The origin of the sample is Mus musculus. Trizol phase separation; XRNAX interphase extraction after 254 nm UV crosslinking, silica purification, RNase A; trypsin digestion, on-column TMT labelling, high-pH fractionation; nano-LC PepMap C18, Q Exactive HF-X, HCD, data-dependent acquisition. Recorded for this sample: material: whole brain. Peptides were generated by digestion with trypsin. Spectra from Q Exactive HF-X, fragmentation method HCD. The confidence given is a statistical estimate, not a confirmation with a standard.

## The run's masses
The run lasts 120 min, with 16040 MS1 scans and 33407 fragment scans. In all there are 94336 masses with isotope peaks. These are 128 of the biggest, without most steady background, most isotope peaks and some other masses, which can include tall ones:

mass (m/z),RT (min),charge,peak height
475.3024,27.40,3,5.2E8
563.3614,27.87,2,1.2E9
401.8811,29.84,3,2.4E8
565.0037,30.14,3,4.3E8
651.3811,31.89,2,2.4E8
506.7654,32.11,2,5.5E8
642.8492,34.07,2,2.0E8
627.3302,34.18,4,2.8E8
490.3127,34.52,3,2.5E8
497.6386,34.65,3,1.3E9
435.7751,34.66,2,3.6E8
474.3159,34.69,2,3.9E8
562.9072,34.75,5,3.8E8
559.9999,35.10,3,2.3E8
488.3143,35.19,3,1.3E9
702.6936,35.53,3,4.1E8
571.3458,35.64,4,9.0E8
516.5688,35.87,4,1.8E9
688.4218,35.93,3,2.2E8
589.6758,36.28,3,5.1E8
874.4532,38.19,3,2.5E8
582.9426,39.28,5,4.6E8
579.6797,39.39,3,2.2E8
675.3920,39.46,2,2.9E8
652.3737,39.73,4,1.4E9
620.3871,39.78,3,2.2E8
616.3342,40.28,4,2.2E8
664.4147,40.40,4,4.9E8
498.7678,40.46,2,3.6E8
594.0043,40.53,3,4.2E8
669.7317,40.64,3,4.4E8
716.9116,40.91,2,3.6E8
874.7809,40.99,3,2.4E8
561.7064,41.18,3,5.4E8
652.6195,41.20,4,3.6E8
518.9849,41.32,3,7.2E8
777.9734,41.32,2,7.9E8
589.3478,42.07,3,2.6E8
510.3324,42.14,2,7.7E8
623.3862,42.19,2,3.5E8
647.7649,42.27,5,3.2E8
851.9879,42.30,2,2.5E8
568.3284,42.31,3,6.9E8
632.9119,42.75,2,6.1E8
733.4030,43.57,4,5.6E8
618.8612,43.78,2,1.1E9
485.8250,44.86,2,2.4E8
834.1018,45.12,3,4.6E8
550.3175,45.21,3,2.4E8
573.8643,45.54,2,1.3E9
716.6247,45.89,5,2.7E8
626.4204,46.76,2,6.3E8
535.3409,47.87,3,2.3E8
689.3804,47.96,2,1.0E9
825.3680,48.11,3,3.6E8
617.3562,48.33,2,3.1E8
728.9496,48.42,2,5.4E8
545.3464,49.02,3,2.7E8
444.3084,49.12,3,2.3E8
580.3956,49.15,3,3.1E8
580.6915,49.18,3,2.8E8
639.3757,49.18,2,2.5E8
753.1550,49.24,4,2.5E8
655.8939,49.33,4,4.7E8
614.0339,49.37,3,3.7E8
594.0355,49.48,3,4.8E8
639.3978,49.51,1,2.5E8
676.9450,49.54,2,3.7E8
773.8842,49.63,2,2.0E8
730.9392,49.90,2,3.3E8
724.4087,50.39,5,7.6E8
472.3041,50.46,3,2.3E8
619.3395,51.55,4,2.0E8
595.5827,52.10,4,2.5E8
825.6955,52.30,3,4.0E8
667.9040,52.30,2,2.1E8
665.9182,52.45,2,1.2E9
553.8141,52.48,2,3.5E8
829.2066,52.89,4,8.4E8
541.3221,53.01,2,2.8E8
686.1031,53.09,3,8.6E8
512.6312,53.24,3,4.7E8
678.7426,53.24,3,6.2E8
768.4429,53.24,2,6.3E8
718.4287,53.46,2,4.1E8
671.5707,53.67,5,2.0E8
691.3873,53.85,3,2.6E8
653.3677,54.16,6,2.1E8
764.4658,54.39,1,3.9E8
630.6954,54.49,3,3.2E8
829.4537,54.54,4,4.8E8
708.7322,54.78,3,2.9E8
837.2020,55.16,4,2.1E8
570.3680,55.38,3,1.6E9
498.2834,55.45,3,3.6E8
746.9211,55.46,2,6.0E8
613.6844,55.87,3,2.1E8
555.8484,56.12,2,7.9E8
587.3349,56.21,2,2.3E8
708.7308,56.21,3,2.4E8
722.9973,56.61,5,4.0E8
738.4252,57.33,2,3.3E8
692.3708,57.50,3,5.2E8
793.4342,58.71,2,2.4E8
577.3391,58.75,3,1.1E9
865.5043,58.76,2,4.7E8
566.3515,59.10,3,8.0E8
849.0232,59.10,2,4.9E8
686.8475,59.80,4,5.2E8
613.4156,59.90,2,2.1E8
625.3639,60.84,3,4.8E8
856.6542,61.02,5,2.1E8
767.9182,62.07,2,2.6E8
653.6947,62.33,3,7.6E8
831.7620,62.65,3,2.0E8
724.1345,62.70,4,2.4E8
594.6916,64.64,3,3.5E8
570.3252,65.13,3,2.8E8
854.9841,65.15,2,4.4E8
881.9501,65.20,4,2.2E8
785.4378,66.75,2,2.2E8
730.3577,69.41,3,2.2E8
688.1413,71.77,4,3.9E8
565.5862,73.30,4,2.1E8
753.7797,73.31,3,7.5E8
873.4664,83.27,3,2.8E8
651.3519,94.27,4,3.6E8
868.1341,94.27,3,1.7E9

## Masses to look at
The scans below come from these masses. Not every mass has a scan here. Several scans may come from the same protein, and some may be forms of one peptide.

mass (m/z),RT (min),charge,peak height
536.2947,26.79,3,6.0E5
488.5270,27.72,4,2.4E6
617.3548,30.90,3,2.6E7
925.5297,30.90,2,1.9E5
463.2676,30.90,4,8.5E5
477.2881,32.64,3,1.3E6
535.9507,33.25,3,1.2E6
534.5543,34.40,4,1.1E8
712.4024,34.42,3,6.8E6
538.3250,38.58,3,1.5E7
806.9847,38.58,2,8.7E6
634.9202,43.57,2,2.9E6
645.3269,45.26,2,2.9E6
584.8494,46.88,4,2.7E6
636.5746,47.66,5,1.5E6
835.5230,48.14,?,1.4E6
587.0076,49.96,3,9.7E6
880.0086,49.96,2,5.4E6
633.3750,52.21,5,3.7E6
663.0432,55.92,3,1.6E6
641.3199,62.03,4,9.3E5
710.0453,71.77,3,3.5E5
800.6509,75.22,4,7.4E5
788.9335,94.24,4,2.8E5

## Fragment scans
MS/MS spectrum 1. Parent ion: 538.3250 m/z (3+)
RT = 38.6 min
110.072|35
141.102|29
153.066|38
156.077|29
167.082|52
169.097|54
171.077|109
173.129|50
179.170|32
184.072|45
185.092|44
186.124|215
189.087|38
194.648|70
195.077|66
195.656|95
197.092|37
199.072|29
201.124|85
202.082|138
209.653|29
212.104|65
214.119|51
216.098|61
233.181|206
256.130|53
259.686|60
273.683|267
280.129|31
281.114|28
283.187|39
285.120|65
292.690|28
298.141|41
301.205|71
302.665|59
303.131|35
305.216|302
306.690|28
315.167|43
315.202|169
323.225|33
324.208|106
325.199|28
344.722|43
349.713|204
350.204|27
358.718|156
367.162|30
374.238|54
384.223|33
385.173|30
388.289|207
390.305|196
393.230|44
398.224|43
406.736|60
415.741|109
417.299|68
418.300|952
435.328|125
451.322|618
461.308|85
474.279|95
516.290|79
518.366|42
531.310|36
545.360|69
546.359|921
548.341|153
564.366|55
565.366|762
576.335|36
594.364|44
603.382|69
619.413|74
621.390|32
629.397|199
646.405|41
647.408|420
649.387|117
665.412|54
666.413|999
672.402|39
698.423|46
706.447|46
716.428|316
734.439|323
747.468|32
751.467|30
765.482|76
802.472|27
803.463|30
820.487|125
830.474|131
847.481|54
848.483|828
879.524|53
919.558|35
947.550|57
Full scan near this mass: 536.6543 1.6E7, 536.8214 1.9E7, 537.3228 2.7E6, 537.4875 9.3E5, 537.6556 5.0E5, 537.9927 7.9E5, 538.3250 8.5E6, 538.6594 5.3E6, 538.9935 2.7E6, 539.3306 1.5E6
Interpreted peaks: 451.32 -> y1 +K[+304.2071]; 565.37 -> y2 +N; 283.19 -> y2²⁺; 666.41 -> y3 +T; 765.48 -> y4 +V; 879.52 -> y5 +N; 418.30 -> b1 +[+304.2071]-I; 546.36 -> b2 +Q; 647.41 -> b3 +T; 734.44 -> b4 +S; 848.48 -> b5 +N; 947.55 -> b6 +V; 548.34 -> y2-NH3; 649.39 -> y3-NH3; 325.20 -> y3-NH3²⁺; 747.47 -> y4-H2O; 374.24 -> y4-H2O²⁺; 629.40 -> b3-H2O; 716.43 -> b4-H2O; 830.47 -> b5-H2O; 390.31 -> a1; 518.37 -> a2; 619.41 -> a3; 706.45 -> a4; 820.49 -> a5; 919.56 -> a6; 171.08 -> TS-H2O internal; 173.13 -> VT-CO internal; 184.07 -> SN-H2O internal; 186.12 -> NV-CO internal; 189.09 -> TS internal; 201.12 -> VT internal; 202.08 -> SN internal; 214.12 -> NV internal; 216.10 -> TN internal; 285.12 -> TSN-H2O internal; 303.13 -> TSN internal; 315.17 -> NVT internal; 305.22 -> tag ion
Potential peptides:
* [+304.2071]-IQTSNVTNK[+304.2071]	99%
Protein: RNA-binding protein Raly (Raly, Q64012)

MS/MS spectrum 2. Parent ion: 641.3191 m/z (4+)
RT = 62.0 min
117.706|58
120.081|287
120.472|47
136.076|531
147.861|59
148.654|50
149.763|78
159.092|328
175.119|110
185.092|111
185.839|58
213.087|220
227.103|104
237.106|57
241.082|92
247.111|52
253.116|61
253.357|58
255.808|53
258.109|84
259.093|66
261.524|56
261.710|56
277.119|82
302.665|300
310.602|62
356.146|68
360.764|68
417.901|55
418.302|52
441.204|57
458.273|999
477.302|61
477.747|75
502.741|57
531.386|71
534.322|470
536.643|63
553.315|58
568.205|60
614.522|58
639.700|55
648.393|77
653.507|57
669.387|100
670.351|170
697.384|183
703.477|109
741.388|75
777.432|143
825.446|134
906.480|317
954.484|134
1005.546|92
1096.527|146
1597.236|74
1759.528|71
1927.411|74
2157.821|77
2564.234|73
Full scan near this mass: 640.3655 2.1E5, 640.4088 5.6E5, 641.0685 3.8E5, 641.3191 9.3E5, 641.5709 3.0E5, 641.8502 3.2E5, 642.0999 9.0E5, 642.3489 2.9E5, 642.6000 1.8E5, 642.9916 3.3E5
Interpreted peaks: 175.12 -> y1 +R; 458.27 -> y4 +PSV; 670.35 -> y6 +PD; 741.39 -> y7 +A; 1096.53 -> y10 +PEE; 477.30 -> b2 +[+304.2071]-AT; 534.32 -> b3 +G; 697.38 -> b4 +Y; 825.45 -> b5 +Q; 954.48 -> b6 +E; 669.39 -> a4; 185.09 -> PS internal; 213.09 -> PD internal; 227.10 -> PE internal; 241.08 -> EE-H2O internal; 258.11 -> QE internal; 259.09 -> EE internal; 356.15 -> PEE internal; 136.08 -> immonium Y; 159.09 -> immonium W
Potential peptides:
* [+304.2071]-ATGYQELPDWPEEAPDPSVR selected as M+1	99%
Protein: AP-3 complex subunit beta-2 (Ap3b2, Q9JME5)

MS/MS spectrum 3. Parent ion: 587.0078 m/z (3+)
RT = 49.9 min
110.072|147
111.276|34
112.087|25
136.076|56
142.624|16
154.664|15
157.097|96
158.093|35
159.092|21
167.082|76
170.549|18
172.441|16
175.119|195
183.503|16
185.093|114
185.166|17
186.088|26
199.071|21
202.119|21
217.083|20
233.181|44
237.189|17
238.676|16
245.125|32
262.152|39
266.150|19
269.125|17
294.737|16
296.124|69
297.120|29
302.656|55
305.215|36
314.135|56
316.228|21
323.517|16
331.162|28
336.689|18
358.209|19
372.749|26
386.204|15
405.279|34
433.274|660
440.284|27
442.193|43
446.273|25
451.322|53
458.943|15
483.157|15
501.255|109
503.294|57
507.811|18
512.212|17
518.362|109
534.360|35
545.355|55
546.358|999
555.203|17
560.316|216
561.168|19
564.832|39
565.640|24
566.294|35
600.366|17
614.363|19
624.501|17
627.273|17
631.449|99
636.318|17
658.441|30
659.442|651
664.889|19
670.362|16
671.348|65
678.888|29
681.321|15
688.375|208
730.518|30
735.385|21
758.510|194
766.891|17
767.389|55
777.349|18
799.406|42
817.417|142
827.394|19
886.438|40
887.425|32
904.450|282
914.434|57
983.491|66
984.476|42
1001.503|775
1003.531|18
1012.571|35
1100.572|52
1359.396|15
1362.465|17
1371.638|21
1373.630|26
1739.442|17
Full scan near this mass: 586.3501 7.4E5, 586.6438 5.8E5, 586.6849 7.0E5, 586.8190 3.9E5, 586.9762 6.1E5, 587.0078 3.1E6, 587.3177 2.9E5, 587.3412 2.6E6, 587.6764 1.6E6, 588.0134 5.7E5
Interpreted peaks: 175.12 -> y1 +R; 262.15 -> y2 +S; 446.27 -> y4 +AL; 503.29 -> y5 +G; 560.32 -> y6 +G; 688.38 -> y7 +Q; 817.42 -> y8 +E; 904.45 -> y9 +S; 1001.50 -> y10 +P; 501.26 -> y10²⁺; 1100.57 -> y11 +V; 433.27 -> b1 +[+304.2071]-Q; 546.36 -> b2 +L; 659.44 -> b3 +I; 758.51 -> b4 +V; 158.09 -> y1-NH3; 245.13 -> y2-NH3; 358.21 -> y3-NH3; 670.36 -> y7-H2O; 671.35 -> y7-NH3; 799.41 -> y8-H2O; 886.44 -> y9-H2O; 887.43 -> y9-NH3; 983.49 -> y10-H2O; 984.48 -> y10-NH3; 405.28 -> a1; 518.36 -> a2; 631.45 -> a3; 730.52 -> a4; 157.10 -> PS-CO internal; 167.08 -> PS-H2O internal; 185.09 -> PS internal; 186.09 -> QG internal; 199.07 -> SE-H2O internal; 217.08 -> SE internal; 296.12 -> PSE-H2O internal; 314.14 -> PSE internal; 442.19 -> PSEQ internal; 112.09 -> immonium R-NH3; 305.22 -> tag ion
Potential peptides:
* [+304.2071]-QLIVPSEQGGALSR	99%
Protein: AP-3 complex subunit beta-2 (Ap3b2, Q9JME5)

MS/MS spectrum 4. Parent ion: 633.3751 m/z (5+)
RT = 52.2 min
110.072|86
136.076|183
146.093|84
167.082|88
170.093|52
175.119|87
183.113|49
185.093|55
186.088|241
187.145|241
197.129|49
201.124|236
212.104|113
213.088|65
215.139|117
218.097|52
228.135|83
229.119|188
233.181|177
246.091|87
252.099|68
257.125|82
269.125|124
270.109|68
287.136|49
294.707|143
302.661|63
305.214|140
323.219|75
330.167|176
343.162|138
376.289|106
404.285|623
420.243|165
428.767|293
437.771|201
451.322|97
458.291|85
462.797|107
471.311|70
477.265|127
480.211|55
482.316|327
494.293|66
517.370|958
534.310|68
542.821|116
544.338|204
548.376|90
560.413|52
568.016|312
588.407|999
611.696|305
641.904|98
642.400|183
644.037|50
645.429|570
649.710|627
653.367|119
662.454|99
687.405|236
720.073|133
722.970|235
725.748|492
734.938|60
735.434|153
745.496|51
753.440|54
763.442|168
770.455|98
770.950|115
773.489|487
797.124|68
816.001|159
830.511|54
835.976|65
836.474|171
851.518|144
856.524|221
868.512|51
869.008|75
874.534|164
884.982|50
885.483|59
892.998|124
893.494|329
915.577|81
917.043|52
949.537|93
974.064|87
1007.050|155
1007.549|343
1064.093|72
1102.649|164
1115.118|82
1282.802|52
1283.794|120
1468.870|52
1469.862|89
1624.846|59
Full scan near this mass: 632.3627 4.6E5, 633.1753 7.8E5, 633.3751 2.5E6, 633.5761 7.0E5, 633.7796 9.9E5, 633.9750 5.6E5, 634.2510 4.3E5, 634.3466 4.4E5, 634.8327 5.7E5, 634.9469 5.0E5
Interpreted peaks: 451.32 -> y1 +K[+304.2071]; 548.38 -> y2 +P; 915.58 -> y5 +PNR; 458.29 -> y5²⁺; 722.97 -> y7²⁺ +PK[+304.2071]; 482.32 -> y7³⁺; 816.00 -> y9²⁺ +GE; 544.34 -> y9³⁺; 851.52 -> y10²⁺ +A; 568.02 -> y10³⁺; 917.04 -> y11²⁺ +M; 611.70 -> y11³⁺; 974.06 -> y12²⁺ +N; 649.71 -> y12³⁺; 687.41 -> y13³⁺ +I; 725.75 -> y14³⁺ +D; 763.44 -> y15³⁺ +L; 797.12 -> y16³⁺ +T; 404.29 -> b1 +[+304.2071]-V; 517.37 -> b2 +L; 588.41 -> b3 +A; 645.43 -> b4 +G; 773.49 -> b5 +Q; 874.53 -> b6 +T; 1102.65 -> b8 +LD; 856.52 -> b6-H2O; 376.29 -> a1; 560.41 -> a3; 745.50 -> a5; 186.09 -> GQ internal; 187.15 -> TL-CO internal; 197.13 -> TL-H2O internal; 201.12 -> LD-CO internal; 212.10 -> PN internal; 215.14 -> TL internal; 218.10 -> NM-CO internal; 228.14 -> IN internal; 229.12 -> LD internal; 246.09 -> NM internal; 257.13 -> AGQ internal; 269.13 -> GQT-H2O internal; 287.14 -> GQT internal; 330.17 -> TLD internal; 343.16 -> DIN internal; 305.21 -> tag ion
Potential peptides:
* [+304.2071]-VLAGQTLDINMAGEPK[+304.2071]PNRPK[+304.2071] selected as M+1	99%
Protein: RNA-binding protein Raly (Raly, Q64012)

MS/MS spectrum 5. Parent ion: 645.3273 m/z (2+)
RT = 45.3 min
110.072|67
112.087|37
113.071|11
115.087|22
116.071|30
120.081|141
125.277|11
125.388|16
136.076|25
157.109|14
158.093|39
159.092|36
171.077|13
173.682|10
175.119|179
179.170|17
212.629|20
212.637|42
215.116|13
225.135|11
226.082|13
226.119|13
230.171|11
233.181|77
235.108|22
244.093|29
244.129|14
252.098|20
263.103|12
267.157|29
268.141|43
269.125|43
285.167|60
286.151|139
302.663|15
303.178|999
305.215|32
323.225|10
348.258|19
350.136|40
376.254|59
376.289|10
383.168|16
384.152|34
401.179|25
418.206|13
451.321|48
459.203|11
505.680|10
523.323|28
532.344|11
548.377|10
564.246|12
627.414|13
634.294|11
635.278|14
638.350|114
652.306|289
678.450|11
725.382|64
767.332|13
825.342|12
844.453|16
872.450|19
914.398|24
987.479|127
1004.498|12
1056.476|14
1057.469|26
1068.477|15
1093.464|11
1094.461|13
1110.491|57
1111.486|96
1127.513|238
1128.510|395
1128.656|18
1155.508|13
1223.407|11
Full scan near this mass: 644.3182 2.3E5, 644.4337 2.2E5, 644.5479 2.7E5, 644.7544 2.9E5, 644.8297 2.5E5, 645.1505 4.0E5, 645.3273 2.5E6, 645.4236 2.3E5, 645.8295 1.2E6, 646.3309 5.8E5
Interpreted peaks: 175.12 -> y1 +R; 303.18 -> y2 +Q; 418.21 -> y3 +D; 652.31 -> y5 +SF; 767.33 -> y6 +D; 914.40 -> y7 +F; 376.25 -> b1 +[+304.2071]-A; 523.32 -> b2 +F; 638.35 -> b3 +D; 725.38 -> b4 +S; 872.45 -> b5 +F; 987.48 -> b6 +D; 157.11 -> y1-H2O; 158.09 -> y1-NH3; 285.17 -> y2-H2O; 286.15 -> y2-NH3; 401.18 -> y3-NH3; 634.29 -> y5-H2O; 635.28 -> y5-NH3; 348.26 -> a1; 844.45 -> a5; 235.11 -> SF internal; 244.09 -> DQ internal; 263.10 -> FD internal; 350.14 -> FDS internal; 112.09 -> immonium R-NH3; 120.08 -> immonium F; 305.22 -> tag ion
Potential peptides:
* [+304.2071]-AFDSFDQR	99%
Protein: Intracellular hyaluronan-binding protein 4 (Habp4, Q9JKS5)

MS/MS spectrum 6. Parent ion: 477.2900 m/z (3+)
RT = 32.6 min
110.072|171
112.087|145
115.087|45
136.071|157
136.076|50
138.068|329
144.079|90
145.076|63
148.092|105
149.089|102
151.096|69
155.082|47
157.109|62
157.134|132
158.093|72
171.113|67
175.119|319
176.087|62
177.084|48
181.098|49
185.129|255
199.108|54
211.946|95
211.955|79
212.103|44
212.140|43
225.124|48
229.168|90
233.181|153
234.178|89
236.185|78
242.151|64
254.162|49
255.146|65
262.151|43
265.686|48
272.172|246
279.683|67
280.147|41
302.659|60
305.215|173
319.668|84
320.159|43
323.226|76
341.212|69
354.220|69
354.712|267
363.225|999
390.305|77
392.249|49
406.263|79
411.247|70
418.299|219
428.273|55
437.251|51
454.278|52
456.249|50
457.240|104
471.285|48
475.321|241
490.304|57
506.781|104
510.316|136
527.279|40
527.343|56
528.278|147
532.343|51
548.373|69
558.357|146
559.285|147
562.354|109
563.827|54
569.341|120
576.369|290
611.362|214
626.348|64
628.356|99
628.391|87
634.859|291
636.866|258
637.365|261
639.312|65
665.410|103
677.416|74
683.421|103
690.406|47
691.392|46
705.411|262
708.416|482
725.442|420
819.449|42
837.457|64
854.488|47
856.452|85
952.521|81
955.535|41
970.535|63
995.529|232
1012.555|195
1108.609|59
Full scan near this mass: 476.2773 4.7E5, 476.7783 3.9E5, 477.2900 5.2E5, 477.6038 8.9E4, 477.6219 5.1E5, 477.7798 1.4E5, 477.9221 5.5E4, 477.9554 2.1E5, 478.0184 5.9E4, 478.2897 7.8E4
Interpreted peaks: 175.12 -> y1 +R; 272.17 -> y2 +P; 428.27 -> y3 +R; 527.34 -> y4 +V; 628.39 -> y5 +T; 725.44 -> y6 +P; 363.23 -> y6²⁺; 854.49 -> y7 +E; 955.54 -> y8 +T; 1012.56 -> y9 +G; 506.78 -> y9²⁺; 418.30 -> b1 +[+304.2071]-L; 475.32 -> b2 +G; 576.37 -> b3 +T; 705.41 -> b4 +E; 157.11 -> y1-H2O; 158.09 -> y1-NH3; 254.16 -> y2-H2O; 255.15 -> y2-NH3; 411.25 -> y3-NH3; 510.32 -> y4-NH3; 611.36 -> y5-NH3; 708.42 -> y6-NH3; 354.22 -> y6-H2O²⁺; 354.71 -> y6-NH3²⁺; 837.46 -> y7-NH3; 995.53 -> y9-NH3; 558.36 -> b3-H2O; 390.31 -> a1; 548.37 -> a3; 677.42 -> a4; 471.29 -> parent-H2O³⁺; 171.11 -> PT-CO internal; 181.10 -> PT-H2O internal; 199.11 -> PT internal; 454.28 -> PTVR internal; 112.09 -> immonium R-NH3; 305.22 -> tag ion
Potential peptides:
* [+304.2071]-LGTEPTVRPR	99%
Protein: Tau-tubulin kinase 1 (Ttbk1, Q6PCN3)

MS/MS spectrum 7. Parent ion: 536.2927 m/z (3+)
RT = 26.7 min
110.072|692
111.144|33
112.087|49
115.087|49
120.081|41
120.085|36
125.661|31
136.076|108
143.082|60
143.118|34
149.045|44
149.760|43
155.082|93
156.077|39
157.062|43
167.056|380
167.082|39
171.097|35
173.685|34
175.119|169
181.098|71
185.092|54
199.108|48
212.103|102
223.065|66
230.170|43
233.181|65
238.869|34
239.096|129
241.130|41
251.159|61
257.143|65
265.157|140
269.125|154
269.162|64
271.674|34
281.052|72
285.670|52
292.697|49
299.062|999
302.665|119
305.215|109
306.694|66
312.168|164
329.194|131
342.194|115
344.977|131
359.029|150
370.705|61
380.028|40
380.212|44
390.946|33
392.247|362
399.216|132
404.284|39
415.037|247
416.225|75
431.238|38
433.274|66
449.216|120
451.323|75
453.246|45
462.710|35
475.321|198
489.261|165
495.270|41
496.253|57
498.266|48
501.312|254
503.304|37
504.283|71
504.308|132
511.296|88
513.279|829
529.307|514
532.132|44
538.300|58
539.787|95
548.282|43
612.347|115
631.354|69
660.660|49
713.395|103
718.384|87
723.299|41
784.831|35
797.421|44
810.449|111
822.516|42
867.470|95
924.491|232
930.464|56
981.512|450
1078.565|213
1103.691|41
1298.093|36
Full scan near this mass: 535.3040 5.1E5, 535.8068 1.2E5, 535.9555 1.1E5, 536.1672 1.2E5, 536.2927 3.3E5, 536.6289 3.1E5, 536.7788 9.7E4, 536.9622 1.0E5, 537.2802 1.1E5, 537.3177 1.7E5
Interpreted peaks: 175.12 -> y1 +R; 329.19 -> y3 +PG; 416.23 -> y4 +S; 513.28 -> y5 +P; 257.14 -> y5²⁺; 612.35 -> y6 +V; 713.40 -> y7 +T; 810.45 -> y8 +P; 867.47 -> y9 +G; 924.49 -> y10 +G; 981.51 -> y11 +G; 1078.57 -> y12 +P; 539.79 -> y12²⁺; 392.25 -> b1 +[+304.2071]-S; 529.31 -> b2 +H; 265.16 -> b2²⁺; 342.19 -> b4²⁺ +PG; 370.71 -> b5²⁺ +G; 797.42 -> b6 +G; 399.22 -> b6²⁺; 498.27 -> b8²⁺ +PT; 312.17 -> y3-NH3; 495.27 -> y5-H2O; 496.25 -> y5-NH3; 511.30 -> b2-H2O; 489.26 -> b8-H2O²⁺; 501.31 -> a2; 155.08 -> PG internal; 167.08 -> PS-H2O internal; 181.10 -> PT-H2O internal; 185.09 -> PS internal; 199.11 -> PT internal; 212.10 -> PGG internal; 269.13 -> PGGG internal; 110.07 -> immonium H; 112.09 -> immonium R-NH3; 305.22 -> tag ion
Potential peptides:
* [+304.2071]-SHPGGGPTVPSPGR	99%
Protein: Tensin-1 (Tns1, E9Q0S6)

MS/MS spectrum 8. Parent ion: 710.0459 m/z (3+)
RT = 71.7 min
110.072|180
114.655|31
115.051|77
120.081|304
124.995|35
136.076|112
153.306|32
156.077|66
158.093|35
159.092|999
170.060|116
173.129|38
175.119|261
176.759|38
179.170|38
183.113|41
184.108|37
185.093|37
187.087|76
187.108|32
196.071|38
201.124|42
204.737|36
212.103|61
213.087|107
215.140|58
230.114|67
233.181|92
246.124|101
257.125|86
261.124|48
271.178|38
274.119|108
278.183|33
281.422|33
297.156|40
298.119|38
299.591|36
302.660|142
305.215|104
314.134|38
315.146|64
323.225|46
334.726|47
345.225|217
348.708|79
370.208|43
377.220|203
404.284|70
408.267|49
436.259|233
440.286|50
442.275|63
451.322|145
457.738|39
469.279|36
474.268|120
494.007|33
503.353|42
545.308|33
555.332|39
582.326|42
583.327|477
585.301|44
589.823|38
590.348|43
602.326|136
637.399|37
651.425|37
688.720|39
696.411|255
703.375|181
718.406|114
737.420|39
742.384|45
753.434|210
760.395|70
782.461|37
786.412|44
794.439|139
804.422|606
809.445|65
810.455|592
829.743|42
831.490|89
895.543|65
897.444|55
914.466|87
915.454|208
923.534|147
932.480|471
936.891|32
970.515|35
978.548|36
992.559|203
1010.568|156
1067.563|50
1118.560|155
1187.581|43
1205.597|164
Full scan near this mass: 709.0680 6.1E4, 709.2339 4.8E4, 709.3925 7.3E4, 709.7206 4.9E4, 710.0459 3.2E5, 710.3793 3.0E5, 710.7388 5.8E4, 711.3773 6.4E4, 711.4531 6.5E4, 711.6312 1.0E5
Interpreted peaks: 175.12 -> y1 +R; 345.23 -> y3 +GL; 474.27 -> y4 +E; 602.33 -> y5 +Q; 703.38 -> y6 +T; 804.42 -> y7 +T; 932.48 -> y8 +Q; 1118.56 -> y9 +W; 1205.60 -> y10 +S; 436.26 -> b1 +[+304.2071]-M; 583.33 -> b2 +F; 696.41 -> b3 +I; 753.43 -> b4 +G; 810.46 -> b5 +G; 923.53 -> b6 +L; 1010.57 -> b7 +S; 158.09 -> y1-NH3; 271.18 -> y2-NH3; 585.30 -> y5-NH3; 786.41 -> y7-H2O; 914.47 -> y8-H2O; 915.45 -> y8-NH3; 457.74 -> y8-H2O²⁺; 1187.58 -> y10-H2O; 992.56 -> b7-H2O; 408.27 -> a1; 555.33 -> a2; 782.46 -> a5; 895.54 -> a6; 115.05 -> GG internal; 173.13 -> LS-CO internal; 183.11 -> LS-H2O internal; 201.12 -> LS internal; 212.10 -> QT-H2O internal; 230.11 -> QT internal; 246.12 -> SW-CO internal; 274.12 -> SW internal; 315.15 -> WQ internal; 120.08 -> immonium F; 159.09 -> immonium W; 305.22 -> tag ion
Potential peptides:
* [+304.2071]-MFIGGLSWQTTQEGLR	99%
Protein: RNA-binding protein Musashi homolog 1 (Msi1, Q61474)

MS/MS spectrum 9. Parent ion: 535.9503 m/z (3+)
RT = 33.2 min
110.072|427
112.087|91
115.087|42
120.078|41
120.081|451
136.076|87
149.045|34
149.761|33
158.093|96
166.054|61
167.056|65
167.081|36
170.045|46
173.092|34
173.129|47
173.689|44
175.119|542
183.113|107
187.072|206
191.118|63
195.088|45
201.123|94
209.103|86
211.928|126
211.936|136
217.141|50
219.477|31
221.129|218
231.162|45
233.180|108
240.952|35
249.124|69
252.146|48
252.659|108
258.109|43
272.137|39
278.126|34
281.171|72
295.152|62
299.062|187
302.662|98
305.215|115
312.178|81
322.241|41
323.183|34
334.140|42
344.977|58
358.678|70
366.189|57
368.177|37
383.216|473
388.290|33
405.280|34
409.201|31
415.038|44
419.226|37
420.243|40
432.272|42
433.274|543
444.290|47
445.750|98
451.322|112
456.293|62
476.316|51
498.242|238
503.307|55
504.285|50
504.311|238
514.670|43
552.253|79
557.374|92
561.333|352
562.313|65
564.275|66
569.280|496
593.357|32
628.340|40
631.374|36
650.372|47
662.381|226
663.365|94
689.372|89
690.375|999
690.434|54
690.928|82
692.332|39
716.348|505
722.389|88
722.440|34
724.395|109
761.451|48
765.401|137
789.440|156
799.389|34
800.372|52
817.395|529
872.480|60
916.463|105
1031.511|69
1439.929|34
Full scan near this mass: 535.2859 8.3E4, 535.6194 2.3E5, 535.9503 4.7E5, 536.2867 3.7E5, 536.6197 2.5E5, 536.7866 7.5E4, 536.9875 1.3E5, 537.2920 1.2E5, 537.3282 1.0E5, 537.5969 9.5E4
Interpreted peaks: 175.12 -> y1 +R; 312.18 -> y2 +H; 383.22 -> y3 +A; 498.24 -> y4 +D; 569.28 -> y5 +A; 716.35 -> y6 +F; 358.68 -> y6²⁺; 817.40 -> y7 +T; 409.20 -> y7²⁺; 916.46 -> y8 +V; 433.27 -> b1 +[+304.2071]-Q; 504.31 -> b2 +A; 561.33 -> b3 +G; 690.38 -> b4 +E; 789.44 -> b5 +V; 158.09 -> y1-NH3; 295.15 -> y2-NH3; 366.19 -> y3-NH3; 552.25 -> y5-NH3; 799.39 -> y7-H2O; 800.37 -> y7-NH3; 872.48 -> b6-H2O; 405.28 -> a1; 476.32 -> a2; 662.38 -> a4; 761.45 -> a5; 173.13 -> VT-CO internal; 183.11 -> VT-H2O internal; 187.07 -> GE internal; 201.12 -> VT internal; 209.10 -> AH internal; 221.13 -> TF-CO internal; 249.12 -> TF internal; 258.11 -> AGE internal; 334.14 -> FAD internal; 419.23 -> VTFA internal; 110.07 -> immonium H; 112.09 -> immonium R-NH3; 120.08 -> immonium F; 305.22 -> tag ion
Potential peptides:
* [+304.2071]-QAGEVTFADAHR	99%
Protein: Serine/arginine-rich splicing factor 5 (Srsf5, O35326)

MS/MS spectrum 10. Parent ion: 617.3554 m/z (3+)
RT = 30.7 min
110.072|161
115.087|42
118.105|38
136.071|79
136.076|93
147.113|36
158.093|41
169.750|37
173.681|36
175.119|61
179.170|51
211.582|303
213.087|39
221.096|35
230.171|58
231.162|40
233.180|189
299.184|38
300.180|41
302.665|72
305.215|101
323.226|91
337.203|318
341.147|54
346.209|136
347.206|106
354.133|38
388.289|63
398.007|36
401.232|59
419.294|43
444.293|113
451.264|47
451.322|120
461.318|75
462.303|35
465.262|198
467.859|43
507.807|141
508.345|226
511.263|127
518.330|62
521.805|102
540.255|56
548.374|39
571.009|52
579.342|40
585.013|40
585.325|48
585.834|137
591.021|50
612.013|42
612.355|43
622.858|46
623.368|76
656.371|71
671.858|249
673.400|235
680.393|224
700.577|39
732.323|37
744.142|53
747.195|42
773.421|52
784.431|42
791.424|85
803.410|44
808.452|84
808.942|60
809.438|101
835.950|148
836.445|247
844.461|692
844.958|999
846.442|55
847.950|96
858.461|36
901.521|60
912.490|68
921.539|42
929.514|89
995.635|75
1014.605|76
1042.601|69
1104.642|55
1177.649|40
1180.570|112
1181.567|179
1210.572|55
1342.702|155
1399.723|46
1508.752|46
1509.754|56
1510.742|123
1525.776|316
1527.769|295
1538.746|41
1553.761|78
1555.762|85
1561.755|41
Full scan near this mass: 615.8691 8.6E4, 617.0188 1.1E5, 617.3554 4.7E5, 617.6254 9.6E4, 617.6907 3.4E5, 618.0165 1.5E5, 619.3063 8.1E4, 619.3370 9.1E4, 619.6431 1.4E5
Interpreted peaks: 451.32 -> y1 +K[+304.2071]; 508.35 -> y2 +G; 623.37 -> y3 +D; 680.39 -> y4 +G; 808.45 -> y5 +Q; 921.54 -> y6 +L; 1177.65 -> y8 +QQ; 461.32 -> b1 +[+304.2071]-R; 231.16 -> b1²⁺; 673.40 -> b3 +PD; 337.20 -> b3²⁺; 401.23 -> b4²⁺ +Q; 929.51 -> b5 +Q; 465.26 -> b5²⁺; 1042.60 -> b6 +L; 521.81 -> b6²⁺; 585.83 -> b7²⁺ +Q; 1342.70 -> b9 +GD; 671.86 -> b9²⁺; 1399.72 -> b10 +G; 791.42 -> y5-NH3; 656.37 -> b3-NH3; 784.43 -> b4-NH3; 912.49 -> b5-NH3; 901.52 -> a5; 1014.61 -> a6; 341.15 -> PDQ internal; 305.22 -> tag ion
Potential peptides:
* [+304.2071]-RPDQQLQGDGK[+304.2071]	99%
Protein: SERPINE1 mRNA-binding protein 1 (Serbp1, Q9CY58)

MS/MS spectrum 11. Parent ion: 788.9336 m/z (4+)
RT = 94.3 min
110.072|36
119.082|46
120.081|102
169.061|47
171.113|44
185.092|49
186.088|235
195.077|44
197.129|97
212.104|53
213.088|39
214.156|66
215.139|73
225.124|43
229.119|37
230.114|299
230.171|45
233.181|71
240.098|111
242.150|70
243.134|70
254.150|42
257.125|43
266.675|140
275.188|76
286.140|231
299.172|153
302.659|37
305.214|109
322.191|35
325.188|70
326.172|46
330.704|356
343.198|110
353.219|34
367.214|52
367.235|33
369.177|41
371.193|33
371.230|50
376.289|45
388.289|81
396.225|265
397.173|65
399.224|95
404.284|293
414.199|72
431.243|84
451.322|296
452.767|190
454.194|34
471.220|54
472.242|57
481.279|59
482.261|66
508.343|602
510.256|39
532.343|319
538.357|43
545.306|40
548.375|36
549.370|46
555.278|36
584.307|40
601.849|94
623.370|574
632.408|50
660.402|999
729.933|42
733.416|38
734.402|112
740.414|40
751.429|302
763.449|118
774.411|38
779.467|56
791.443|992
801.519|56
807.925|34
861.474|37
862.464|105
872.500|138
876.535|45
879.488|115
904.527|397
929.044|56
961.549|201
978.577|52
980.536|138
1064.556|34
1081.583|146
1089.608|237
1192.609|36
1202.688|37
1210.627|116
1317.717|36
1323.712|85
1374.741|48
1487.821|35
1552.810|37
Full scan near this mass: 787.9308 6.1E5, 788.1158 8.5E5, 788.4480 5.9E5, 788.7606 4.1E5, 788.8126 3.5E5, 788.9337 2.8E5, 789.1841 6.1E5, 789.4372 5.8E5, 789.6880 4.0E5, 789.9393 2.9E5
Interpreted peaks: 451.32 -> y1 +K[+304.2071]; 508.34 -> y2 +G; 623.37 -> y3 +D; 751.43 -> y4 +Q; 879.49 -> y5 +Q; 980.54 -> y6 +T; 1081.58 -> y7 +T; 1210.63 -> y8 +E; 1323.71 -> y9 +L; 1552.81 -> y11 +TQ; 404.28 -> b1 +[+304.2071]-V; 532.34 -> b2 +Q; 660.40 -> b3 +Q; 791.44 -> b4 +M; 904.53 -> b5 +I; 961.55 -> b6 +G; 1089.61 -> b7 +Q; 1202.69 -> b8 +I; 1317.72 -> b9 +D; 1374.74 -> b10 +G; 1487.82 -> b11 +L; 733.42 -> y4-H2O; 734.40 -> y4-NH3; 367.21 -> y4-H2O²⁺; 861.47 -> y5-H2O; 862.46 -> y5-NH3; 431.24 -> y5-H2O²⁺; 482.26 -> y6-NH3²⁺; 1064.56 -> y7-NH3; 1192.61 -> y8-H2O; 774.41 -> b4-NH3; 376.29 -> a1; 632.41 -> a3; 763.45 -> a4; 876.54 -> a5; 171.11 -> IG internal; 186.09 -> GQ internal; 197.13 -> IT-H2O internal; 212.10 -> TQ-H2O internal; 214.16 -> QI-CO internal; 215.14 -> IT internal; 225.12 -> LE-H2O internal; 229.12 -> ID internal; 230.11 -> TQ internal; 242.15 -> QI internal; 243.13 -> LE internal; 257.13 -> QQ internal; 286.14 -> IDG internal; 299.17 -> IGQ internal; 325.19 -> ITQ-H2O internal; 343.20 -> ITQ internal; 371.19 -> QLE internal; 399.22 -> IDGL internal; 414.20 -> GQID internal; 472.24 -> TQLE internal; 305.21 -> tag ion
Potential peptides:
* [+304.2071]-VQQMIGQIDGLITQLETTQQDGK[+304.2071]	99%
Protein: Mitochondrial proton/calcium exchanger protein (Letm1, Q9Z2I0)

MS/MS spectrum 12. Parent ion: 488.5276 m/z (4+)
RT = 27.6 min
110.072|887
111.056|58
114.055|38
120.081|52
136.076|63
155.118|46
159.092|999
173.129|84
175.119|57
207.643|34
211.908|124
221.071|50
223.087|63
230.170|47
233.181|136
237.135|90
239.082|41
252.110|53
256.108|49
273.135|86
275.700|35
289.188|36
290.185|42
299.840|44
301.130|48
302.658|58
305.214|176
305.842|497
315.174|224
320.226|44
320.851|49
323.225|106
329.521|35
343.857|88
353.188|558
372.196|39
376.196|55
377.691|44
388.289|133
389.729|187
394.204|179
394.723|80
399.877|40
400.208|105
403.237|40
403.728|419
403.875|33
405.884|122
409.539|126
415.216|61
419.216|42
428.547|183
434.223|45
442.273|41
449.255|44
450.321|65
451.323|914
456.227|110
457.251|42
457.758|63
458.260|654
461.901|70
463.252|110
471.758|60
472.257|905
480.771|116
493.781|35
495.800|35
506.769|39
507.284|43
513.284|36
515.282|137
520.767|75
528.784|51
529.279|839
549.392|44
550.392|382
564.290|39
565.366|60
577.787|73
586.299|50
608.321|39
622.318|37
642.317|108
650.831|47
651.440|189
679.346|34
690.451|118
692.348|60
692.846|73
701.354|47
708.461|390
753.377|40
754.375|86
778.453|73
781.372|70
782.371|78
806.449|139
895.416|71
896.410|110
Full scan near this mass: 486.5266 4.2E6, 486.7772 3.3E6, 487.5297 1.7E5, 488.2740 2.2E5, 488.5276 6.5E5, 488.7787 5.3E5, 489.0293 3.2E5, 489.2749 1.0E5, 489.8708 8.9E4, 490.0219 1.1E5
Interpreted peaks: 451.32 -> y1 +K[+304.2071]; 550.39 -> y2 +V; 275.70 -> y2²⁺; 651.44 -> y3 +T; 708.46 -> y4 +G; 806.45 -> b6; 403.73 -> b6²⁺; 472.26 -> b7²⁺ +H; 315.17 -> b7³⁺; 529.28 -> b8²⁺ +N; 353.19 -> b8³⁺; 622.32 -> b9²⁺ +W; 415.22 -> b9³⁺; 650.83 -> b10²⁺ +G; 434.22 -> b10³⁺; 701.35 -> b11²⁺ +T; 690.45 -> y4-H2O; 394.72 -> b6-H2O²⁺; 463.25 -> b7-H2O²⁺; 520.77 -> b8-NH3²⁺; 642.32 -> b10-NH3²⁺; 692.35 -> b11-H2O²⁺; 692.85 -> b11-NH3²⁺; 778.45 -> a6; 252.11 -> HN internal; 273.14 -> NW-CO internal; 301.13 -> NW internal; 110.07 -> immonium H; 159.09 -> immonium W; 305.21 -> tag ion
Potential peptides:
* [+304.2071]-RGGSGSHNWGTVK[+304.2071]	98%
Protein: SERPINE1 mRNA-binding protein 1 (Serbp1, Q9CY58)

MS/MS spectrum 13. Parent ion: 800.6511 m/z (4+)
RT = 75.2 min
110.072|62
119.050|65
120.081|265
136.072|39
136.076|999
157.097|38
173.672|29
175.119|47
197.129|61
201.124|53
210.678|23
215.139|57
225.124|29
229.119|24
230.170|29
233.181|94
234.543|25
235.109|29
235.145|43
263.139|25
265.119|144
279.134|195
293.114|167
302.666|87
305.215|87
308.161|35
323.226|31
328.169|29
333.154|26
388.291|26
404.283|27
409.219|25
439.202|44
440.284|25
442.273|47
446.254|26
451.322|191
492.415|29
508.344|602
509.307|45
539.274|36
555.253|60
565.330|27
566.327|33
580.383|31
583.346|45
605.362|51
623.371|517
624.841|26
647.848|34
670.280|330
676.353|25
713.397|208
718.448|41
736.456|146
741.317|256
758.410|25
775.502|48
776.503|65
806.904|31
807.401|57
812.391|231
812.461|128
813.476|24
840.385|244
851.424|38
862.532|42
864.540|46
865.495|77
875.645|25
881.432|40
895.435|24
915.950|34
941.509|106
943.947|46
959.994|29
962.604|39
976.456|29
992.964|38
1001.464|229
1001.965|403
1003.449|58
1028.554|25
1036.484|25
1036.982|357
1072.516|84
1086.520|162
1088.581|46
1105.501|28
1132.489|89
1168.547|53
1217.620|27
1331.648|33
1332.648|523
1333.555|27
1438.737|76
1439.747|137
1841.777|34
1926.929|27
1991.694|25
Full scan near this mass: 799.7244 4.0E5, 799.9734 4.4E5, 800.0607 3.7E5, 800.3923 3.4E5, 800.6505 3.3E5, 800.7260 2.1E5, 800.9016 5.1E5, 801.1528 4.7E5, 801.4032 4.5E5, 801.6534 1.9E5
Interpreted peaks: 451.32 -> y1 +K[+304.2071]; 508.34 -> y2 +G; 623.37 -> y3 +D; 736.46 -> y4 +L; 865.50 -> y5 +E; 1028.55 -> y6 +Y; 509.31 -> b2 +[+304.2071]-GF; 566.33 -> b3 +G; 713.40 -> b4 +F; 812.46 -> b5 +V; 941.51 -> b6 +E; 1088.58 -> b7 +F; 1217.62 -> b8 +E; 1332.65 -> b9 +D; 943.95 -> b14²⁺; 1001.46 -> b15²⁺ +D; 1036.98 -> b16²⁺ +A; 1086.52 -> b17²⁺ +V; 605.36 -> y3-H2O; 718.45 -> y4-H2O; 201.12 -> VE-CO internal; 229.12 -> VE internal; 235.15 -> VY-CO internal; 263.14 -> VY internal; 265.12 -> YE-CO internal; 293.11 -> YE internal; 555.25 -> PRDAD internal; 670.28 -> PRDADD internal; 120.08 -> immonium F; 136.08 -> immonium Y; 305.22 -> tag ion; 1001.97 -> b15²⁺ isotope
Potential peptides:
* [+304.2071]-GFGFVEFEDPRDADDAVYELDGK[+304.2071]	99%
Protein: Serine/arginine-rich splicing factor 5 (Srsf5, O35326)

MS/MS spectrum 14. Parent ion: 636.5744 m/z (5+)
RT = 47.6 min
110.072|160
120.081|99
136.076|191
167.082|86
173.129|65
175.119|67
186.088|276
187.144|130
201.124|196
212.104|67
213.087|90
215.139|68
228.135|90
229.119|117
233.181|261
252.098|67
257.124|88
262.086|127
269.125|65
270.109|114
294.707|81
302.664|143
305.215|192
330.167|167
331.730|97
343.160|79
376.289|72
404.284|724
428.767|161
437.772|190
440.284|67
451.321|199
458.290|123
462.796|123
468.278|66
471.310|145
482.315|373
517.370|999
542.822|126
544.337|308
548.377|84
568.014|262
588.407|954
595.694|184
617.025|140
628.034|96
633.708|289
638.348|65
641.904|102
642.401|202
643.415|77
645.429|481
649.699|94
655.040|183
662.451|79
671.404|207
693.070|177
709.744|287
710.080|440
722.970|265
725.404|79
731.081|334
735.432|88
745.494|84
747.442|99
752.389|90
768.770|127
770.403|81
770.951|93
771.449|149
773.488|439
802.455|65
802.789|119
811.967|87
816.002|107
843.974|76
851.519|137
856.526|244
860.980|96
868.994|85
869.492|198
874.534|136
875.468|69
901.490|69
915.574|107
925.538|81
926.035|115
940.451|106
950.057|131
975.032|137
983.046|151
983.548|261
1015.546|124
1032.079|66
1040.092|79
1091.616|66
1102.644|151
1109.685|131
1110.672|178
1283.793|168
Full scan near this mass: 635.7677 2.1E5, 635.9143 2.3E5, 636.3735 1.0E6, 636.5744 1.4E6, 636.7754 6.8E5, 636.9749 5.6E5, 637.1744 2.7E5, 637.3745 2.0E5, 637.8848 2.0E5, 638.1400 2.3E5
Interpreted peaks: 451.32 -> y1 +K[+304.2071]; 548.38 -> y2 +P; 915.57 -> y5 +PNR; 458.29 -> y5²⁺; 722.97 -> y7²⁺ +PK[+304.2071]; 482.32 -> y7³⁺; 816.00 -> y9²⁺ +GE; 544.34 -> y9³⁺; 851.52 -> y10²⁺ +A; 568.01 -> y10³⁺; 617.03 -> y11³⁺ +M[+15.9949]; 655.04 -> y12³⁺ +N; 731.08 -> y14³⁺ +DI; 768.77 -> y15³⁺ +L; 802.46 -> y16³⁺ +T; 404.28 -> b1 +[+304.2071]-V; 517.37 -> b2 +L; 588.41 -> b3 +A; 645.43 -> b4 +G; 773.49 -> b5 +Q; 874.53 -> b6 +T; 1102.64 -> b8 +LD; 856.53 -> b6-H2O; 376.29 -> a1; 745.49 -> a5; 186.09 -> GQ internal; 187.14 -> TL-CO internal; 201.12 -> LD-CO internal; 212.10 -> PN internal; 215.14 -> TL internal; 228.14 -> IN internal; 229.12 -> LD internal; 257.12 -> AGQ internal; 262.09 -> NM[+15.9949] internal; 330.17 -> TLD internal; 343.16 -> DIN internal; 305.22 -> tag ion; 802.79 -> y16³⁺ isotope
Potential peptides:
* [+304.2071]-VLAGQTLDINM[+15.9949]AGEPK[+304.2071]PNRPK[+304.2071] selected as M+1	98%
Protein: RNA-binding protein Raly (Raly, Q64012)

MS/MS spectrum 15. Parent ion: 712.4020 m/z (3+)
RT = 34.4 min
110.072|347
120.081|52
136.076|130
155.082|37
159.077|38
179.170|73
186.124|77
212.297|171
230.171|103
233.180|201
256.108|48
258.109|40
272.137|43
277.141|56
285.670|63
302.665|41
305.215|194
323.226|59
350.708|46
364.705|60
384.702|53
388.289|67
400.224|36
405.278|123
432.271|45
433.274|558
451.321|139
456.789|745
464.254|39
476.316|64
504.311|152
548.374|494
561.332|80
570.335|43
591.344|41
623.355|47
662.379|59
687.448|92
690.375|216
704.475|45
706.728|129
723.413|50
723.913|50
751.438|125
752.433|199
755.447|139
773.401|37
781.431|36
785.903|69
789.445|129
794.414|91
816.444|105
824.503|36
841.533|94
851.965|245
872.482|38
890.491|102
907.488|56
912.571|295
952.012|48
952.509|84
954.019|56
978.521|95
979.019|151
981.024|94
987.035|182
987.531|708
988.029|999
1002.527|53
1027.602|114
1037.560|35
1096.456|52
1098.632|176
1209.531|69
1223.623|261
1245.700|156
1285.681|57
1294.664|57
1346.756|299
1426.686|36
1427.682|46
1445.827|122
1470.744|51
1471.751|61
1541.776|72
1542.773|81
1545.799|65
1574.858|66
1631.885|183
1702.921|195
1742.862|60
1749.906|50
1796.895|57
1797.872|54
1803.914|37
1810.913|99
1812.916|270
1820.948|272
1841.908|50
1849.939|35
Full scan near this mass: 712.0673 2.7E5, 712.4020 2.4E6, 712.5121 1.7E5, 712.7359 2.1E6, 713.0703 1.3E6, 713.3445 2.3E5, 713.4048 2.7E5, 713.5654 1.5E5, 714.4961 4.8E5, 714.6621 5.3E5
Against scan 9, this peptide measures about 529.36 Da heavier. Recurring here: scan 9's b1, b2, b3, b4 and b5. Shifted by that mass: that scan's y1 to 704.48 (y3 here), y2 to 841.53 (y4 here), y3 to 912.57 (y5 here), y4 to 1027.60 (y6 here), y5 to 1098.63 (y7 here).
Interpreted peaks: 451.32 -> y1 +K[+304.2071]; 548.37 -> y2 +P; 704.48 -> y3 +R; 841.53 -> y4 +H; 912.57 -> y5 +A; 456.79 -> y5²⁺; 1027.60 -> y6 +D; 1098.63 -> y7 +A; 1245.70 -> y8 +F; 623.36 -> y8²⁺; 1346.76 -> y9 +T; 1445.83 -> y10 +V; 723.41 -> y10²⁺; 1574.86 -> y11 +E; 1631.89 -> y12 +G; 816.44 -> y12²⁺; 1702.92 -> y13 +A; 851.97 -> y13²⁺; 433.27 -> b1 +[+304.2071]-Q; 504.31 -> b2 +A; 561.33 -> b3 +G; 690.38 -> b4 +E; 789.45 -> b5 +V; 890.49 -> b6 +T; 1037.56 -> b7 +F; 1223.62 -> b9 +AD; 1294.66 -> b10 +A; 794.41 -> b12²⁺ +HR; 687.45 -> y3-NH3; 824.50 -> y4-NH3; 872.48 -> b6-H2O; 785.90 -> b12-NH3²⁺; 405.28 -> a1; 476.32 -> a2; 662.38 -> a4; 706.73 -> parent-NH3³⁺; 258.11 -> AGE internal; 110.07 -> immonium H; 120.08 -> immonium F; 305.22 -> tag ion; 723.91 -> y10²⁺ isotope
Potential peptides:
* [+304.2071]-QAGEVTFADAHRPK[+304.2071]	99%
Protein: Serine/arginine-rich splicing factor 5 (Srsf5, O35326)

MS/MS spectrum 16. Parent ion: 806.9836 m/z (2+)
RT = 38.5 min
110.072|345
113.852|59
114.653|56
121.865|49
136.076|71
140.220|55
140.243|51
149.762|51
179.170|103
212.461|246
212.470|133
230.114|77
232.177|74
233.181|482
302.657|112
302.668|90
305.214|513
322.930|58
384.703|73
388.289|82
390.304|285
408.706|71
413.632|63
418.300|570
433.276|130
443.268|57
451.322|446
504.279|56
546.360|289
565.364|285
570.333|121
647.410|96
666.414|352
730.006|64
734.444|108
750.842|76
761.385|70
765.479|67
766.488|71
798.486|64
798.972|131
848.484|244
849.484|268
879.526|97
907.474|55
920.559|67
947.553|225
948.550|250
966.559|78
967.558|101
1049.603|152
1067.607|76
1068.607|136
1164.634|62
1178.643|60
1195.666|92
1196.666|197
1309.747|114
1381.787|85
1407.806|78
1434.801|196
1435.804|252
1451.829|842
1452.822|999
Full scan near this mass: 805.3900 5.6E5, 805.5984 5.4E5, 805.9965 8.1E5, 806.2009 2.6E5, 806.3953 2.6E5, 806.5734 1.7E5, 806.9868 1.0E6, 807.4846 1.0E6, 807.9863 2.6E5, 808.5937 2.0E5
The same neutral mass as scan 1, at another charge and at about the same time. Shared peaks include scan 1's b4, b5, b6, y1, y2, y3, y4 and y5.
Interpreted peaks: 451.32 -> y1 +K[+304.2071]; 565.36 -> y2 +N; 666.41 -> y3 +T; 765.48 -> y4 +V; 879.53 -> y5 +N; 966.56 -> y6 +S; 1067.61 -> y7 +T; 1195.67 -> y8 +Q; 418.30 -> b1 +[+304.2071]-I; 546.36 -> b2 +Q; 647.41 -> b3 +T; 734.44 -> b4 +S; 848.48 -> b5 +N; 947.55 -> b6 +V; 948.55 -> y6-H2O; 1049.60 -> y7-H2O; 1178.64 -> y8-NH3; 390.30 -> a1; 305.21 -> tag ion
Potential peptides:
* [+304.2071]-IQTSNVTNK[+304.2071]	99%
Protein: RNA-binding protein Raly (Raly, Q64012)

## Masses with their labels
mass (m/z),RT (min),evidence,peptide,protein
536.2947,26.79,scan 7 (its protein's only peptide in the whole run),[+304.2071]-SHPGGGPTVPSPGR,Tns1 (rests on one peptide)
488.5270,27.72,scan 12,[+304.2071]-RGGSGSHNWGTVK[+304.2071],Serbp1
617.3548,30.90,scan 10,[+304.2071]-RPDQQLQGDGK[+304.2071],Serbp1
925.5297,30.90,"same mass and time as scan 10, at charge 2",[+304.2071]-RPDQQLQGDGK[+304.2071],Serbp1
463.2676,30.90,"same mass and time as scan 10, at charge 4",[+304.2071]-RPDQQLQGDGK[+304.2071],Serbp1
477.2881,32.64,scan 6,[+304.2071]-LGTEPTVRPR,Ttbk1
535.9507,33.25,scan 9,[+304.2071]-QAGEVTFADAHR,Srsf5
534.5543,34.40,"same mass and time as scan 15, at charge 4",[+304.2071]-QAGEVTFADAHRPK[+304.2071],Srsf5
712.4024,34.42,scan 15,[+304.2071]-QAGEVTFADAHRPK[+304.2071],Srsf5
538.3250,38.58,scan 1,[+304.2071]-IQTSNVTNK[+304.2071],Raly
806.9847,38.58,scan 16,[+304.2071]-IQTSNVTNK[+304.2071],Raly
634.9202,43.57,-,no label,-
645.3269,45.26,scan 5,[+304.2071]-AFDSFDQR,Habp4
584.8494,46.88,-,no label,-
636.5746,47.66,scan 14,[+304.2071]-VLAGQTLDINM[+15.9949]AGEPK[+304.2071]PNRPK[+304.2071] selected as M+1,Raly
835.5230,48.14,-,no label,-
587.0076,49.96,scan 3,[+304.2071]-QLIVPSEQGGALSR,Ap3b2
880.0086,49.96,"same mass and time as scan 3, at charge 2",[+304.2071]-QLIVPSEQGGALSR,Ap3b2
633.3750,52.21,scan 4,[+304.2071]-VLAGQTLDINMAGEPK[+304.2071]PNRPK[+304.2071] selected as M+1,Raly
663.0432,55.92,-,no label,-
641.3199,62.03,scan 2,[+304.2071]-ATGYQELPDWPEEAPDPSVR selected as M+1,Ap3b2
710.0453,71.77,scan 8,[+304.2071]-MFIGGLSWQTTQEGLR,Msi1
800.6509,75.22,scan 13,[+304.2071]-GFGFVEFEDPRDADDAVYELDGK[+304.2071],Srsf5
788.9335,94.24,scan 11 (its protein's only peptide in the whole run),[+304.2071]-VQQMIGQIDGLITQLETTQQDGK[+304.2071],Letm1 (rests on one peptide)

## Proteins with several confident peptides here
- Scans 1, 4, 14 and 16: 2 peptides of RNA-binding protein Raly (Raly, Q64012). These scans cover residues 5-13 and 79-99 of its 312 residues.
- Scans 2 and 3: 2 peptides of AP-3 complex subunit beta-2 (Ap3b2, Q9JME5). These scans cover residues 584-597 and 635-654 of its 1082 residues.
- Scans 9, 13 and 15: 3 peptides of Serine/arginine-rich splicing factor 5 (Srsf5, O35326). These scans cover residues 38-60 and 130-143 of its 269 residues.
- Scans 10 and 12: 2 peptides of SERPINE1 mRNA-binding protein 1 (Serbp1, Q9CY58). These scans cover residues 112-122 and 216-228 of its 407 residues.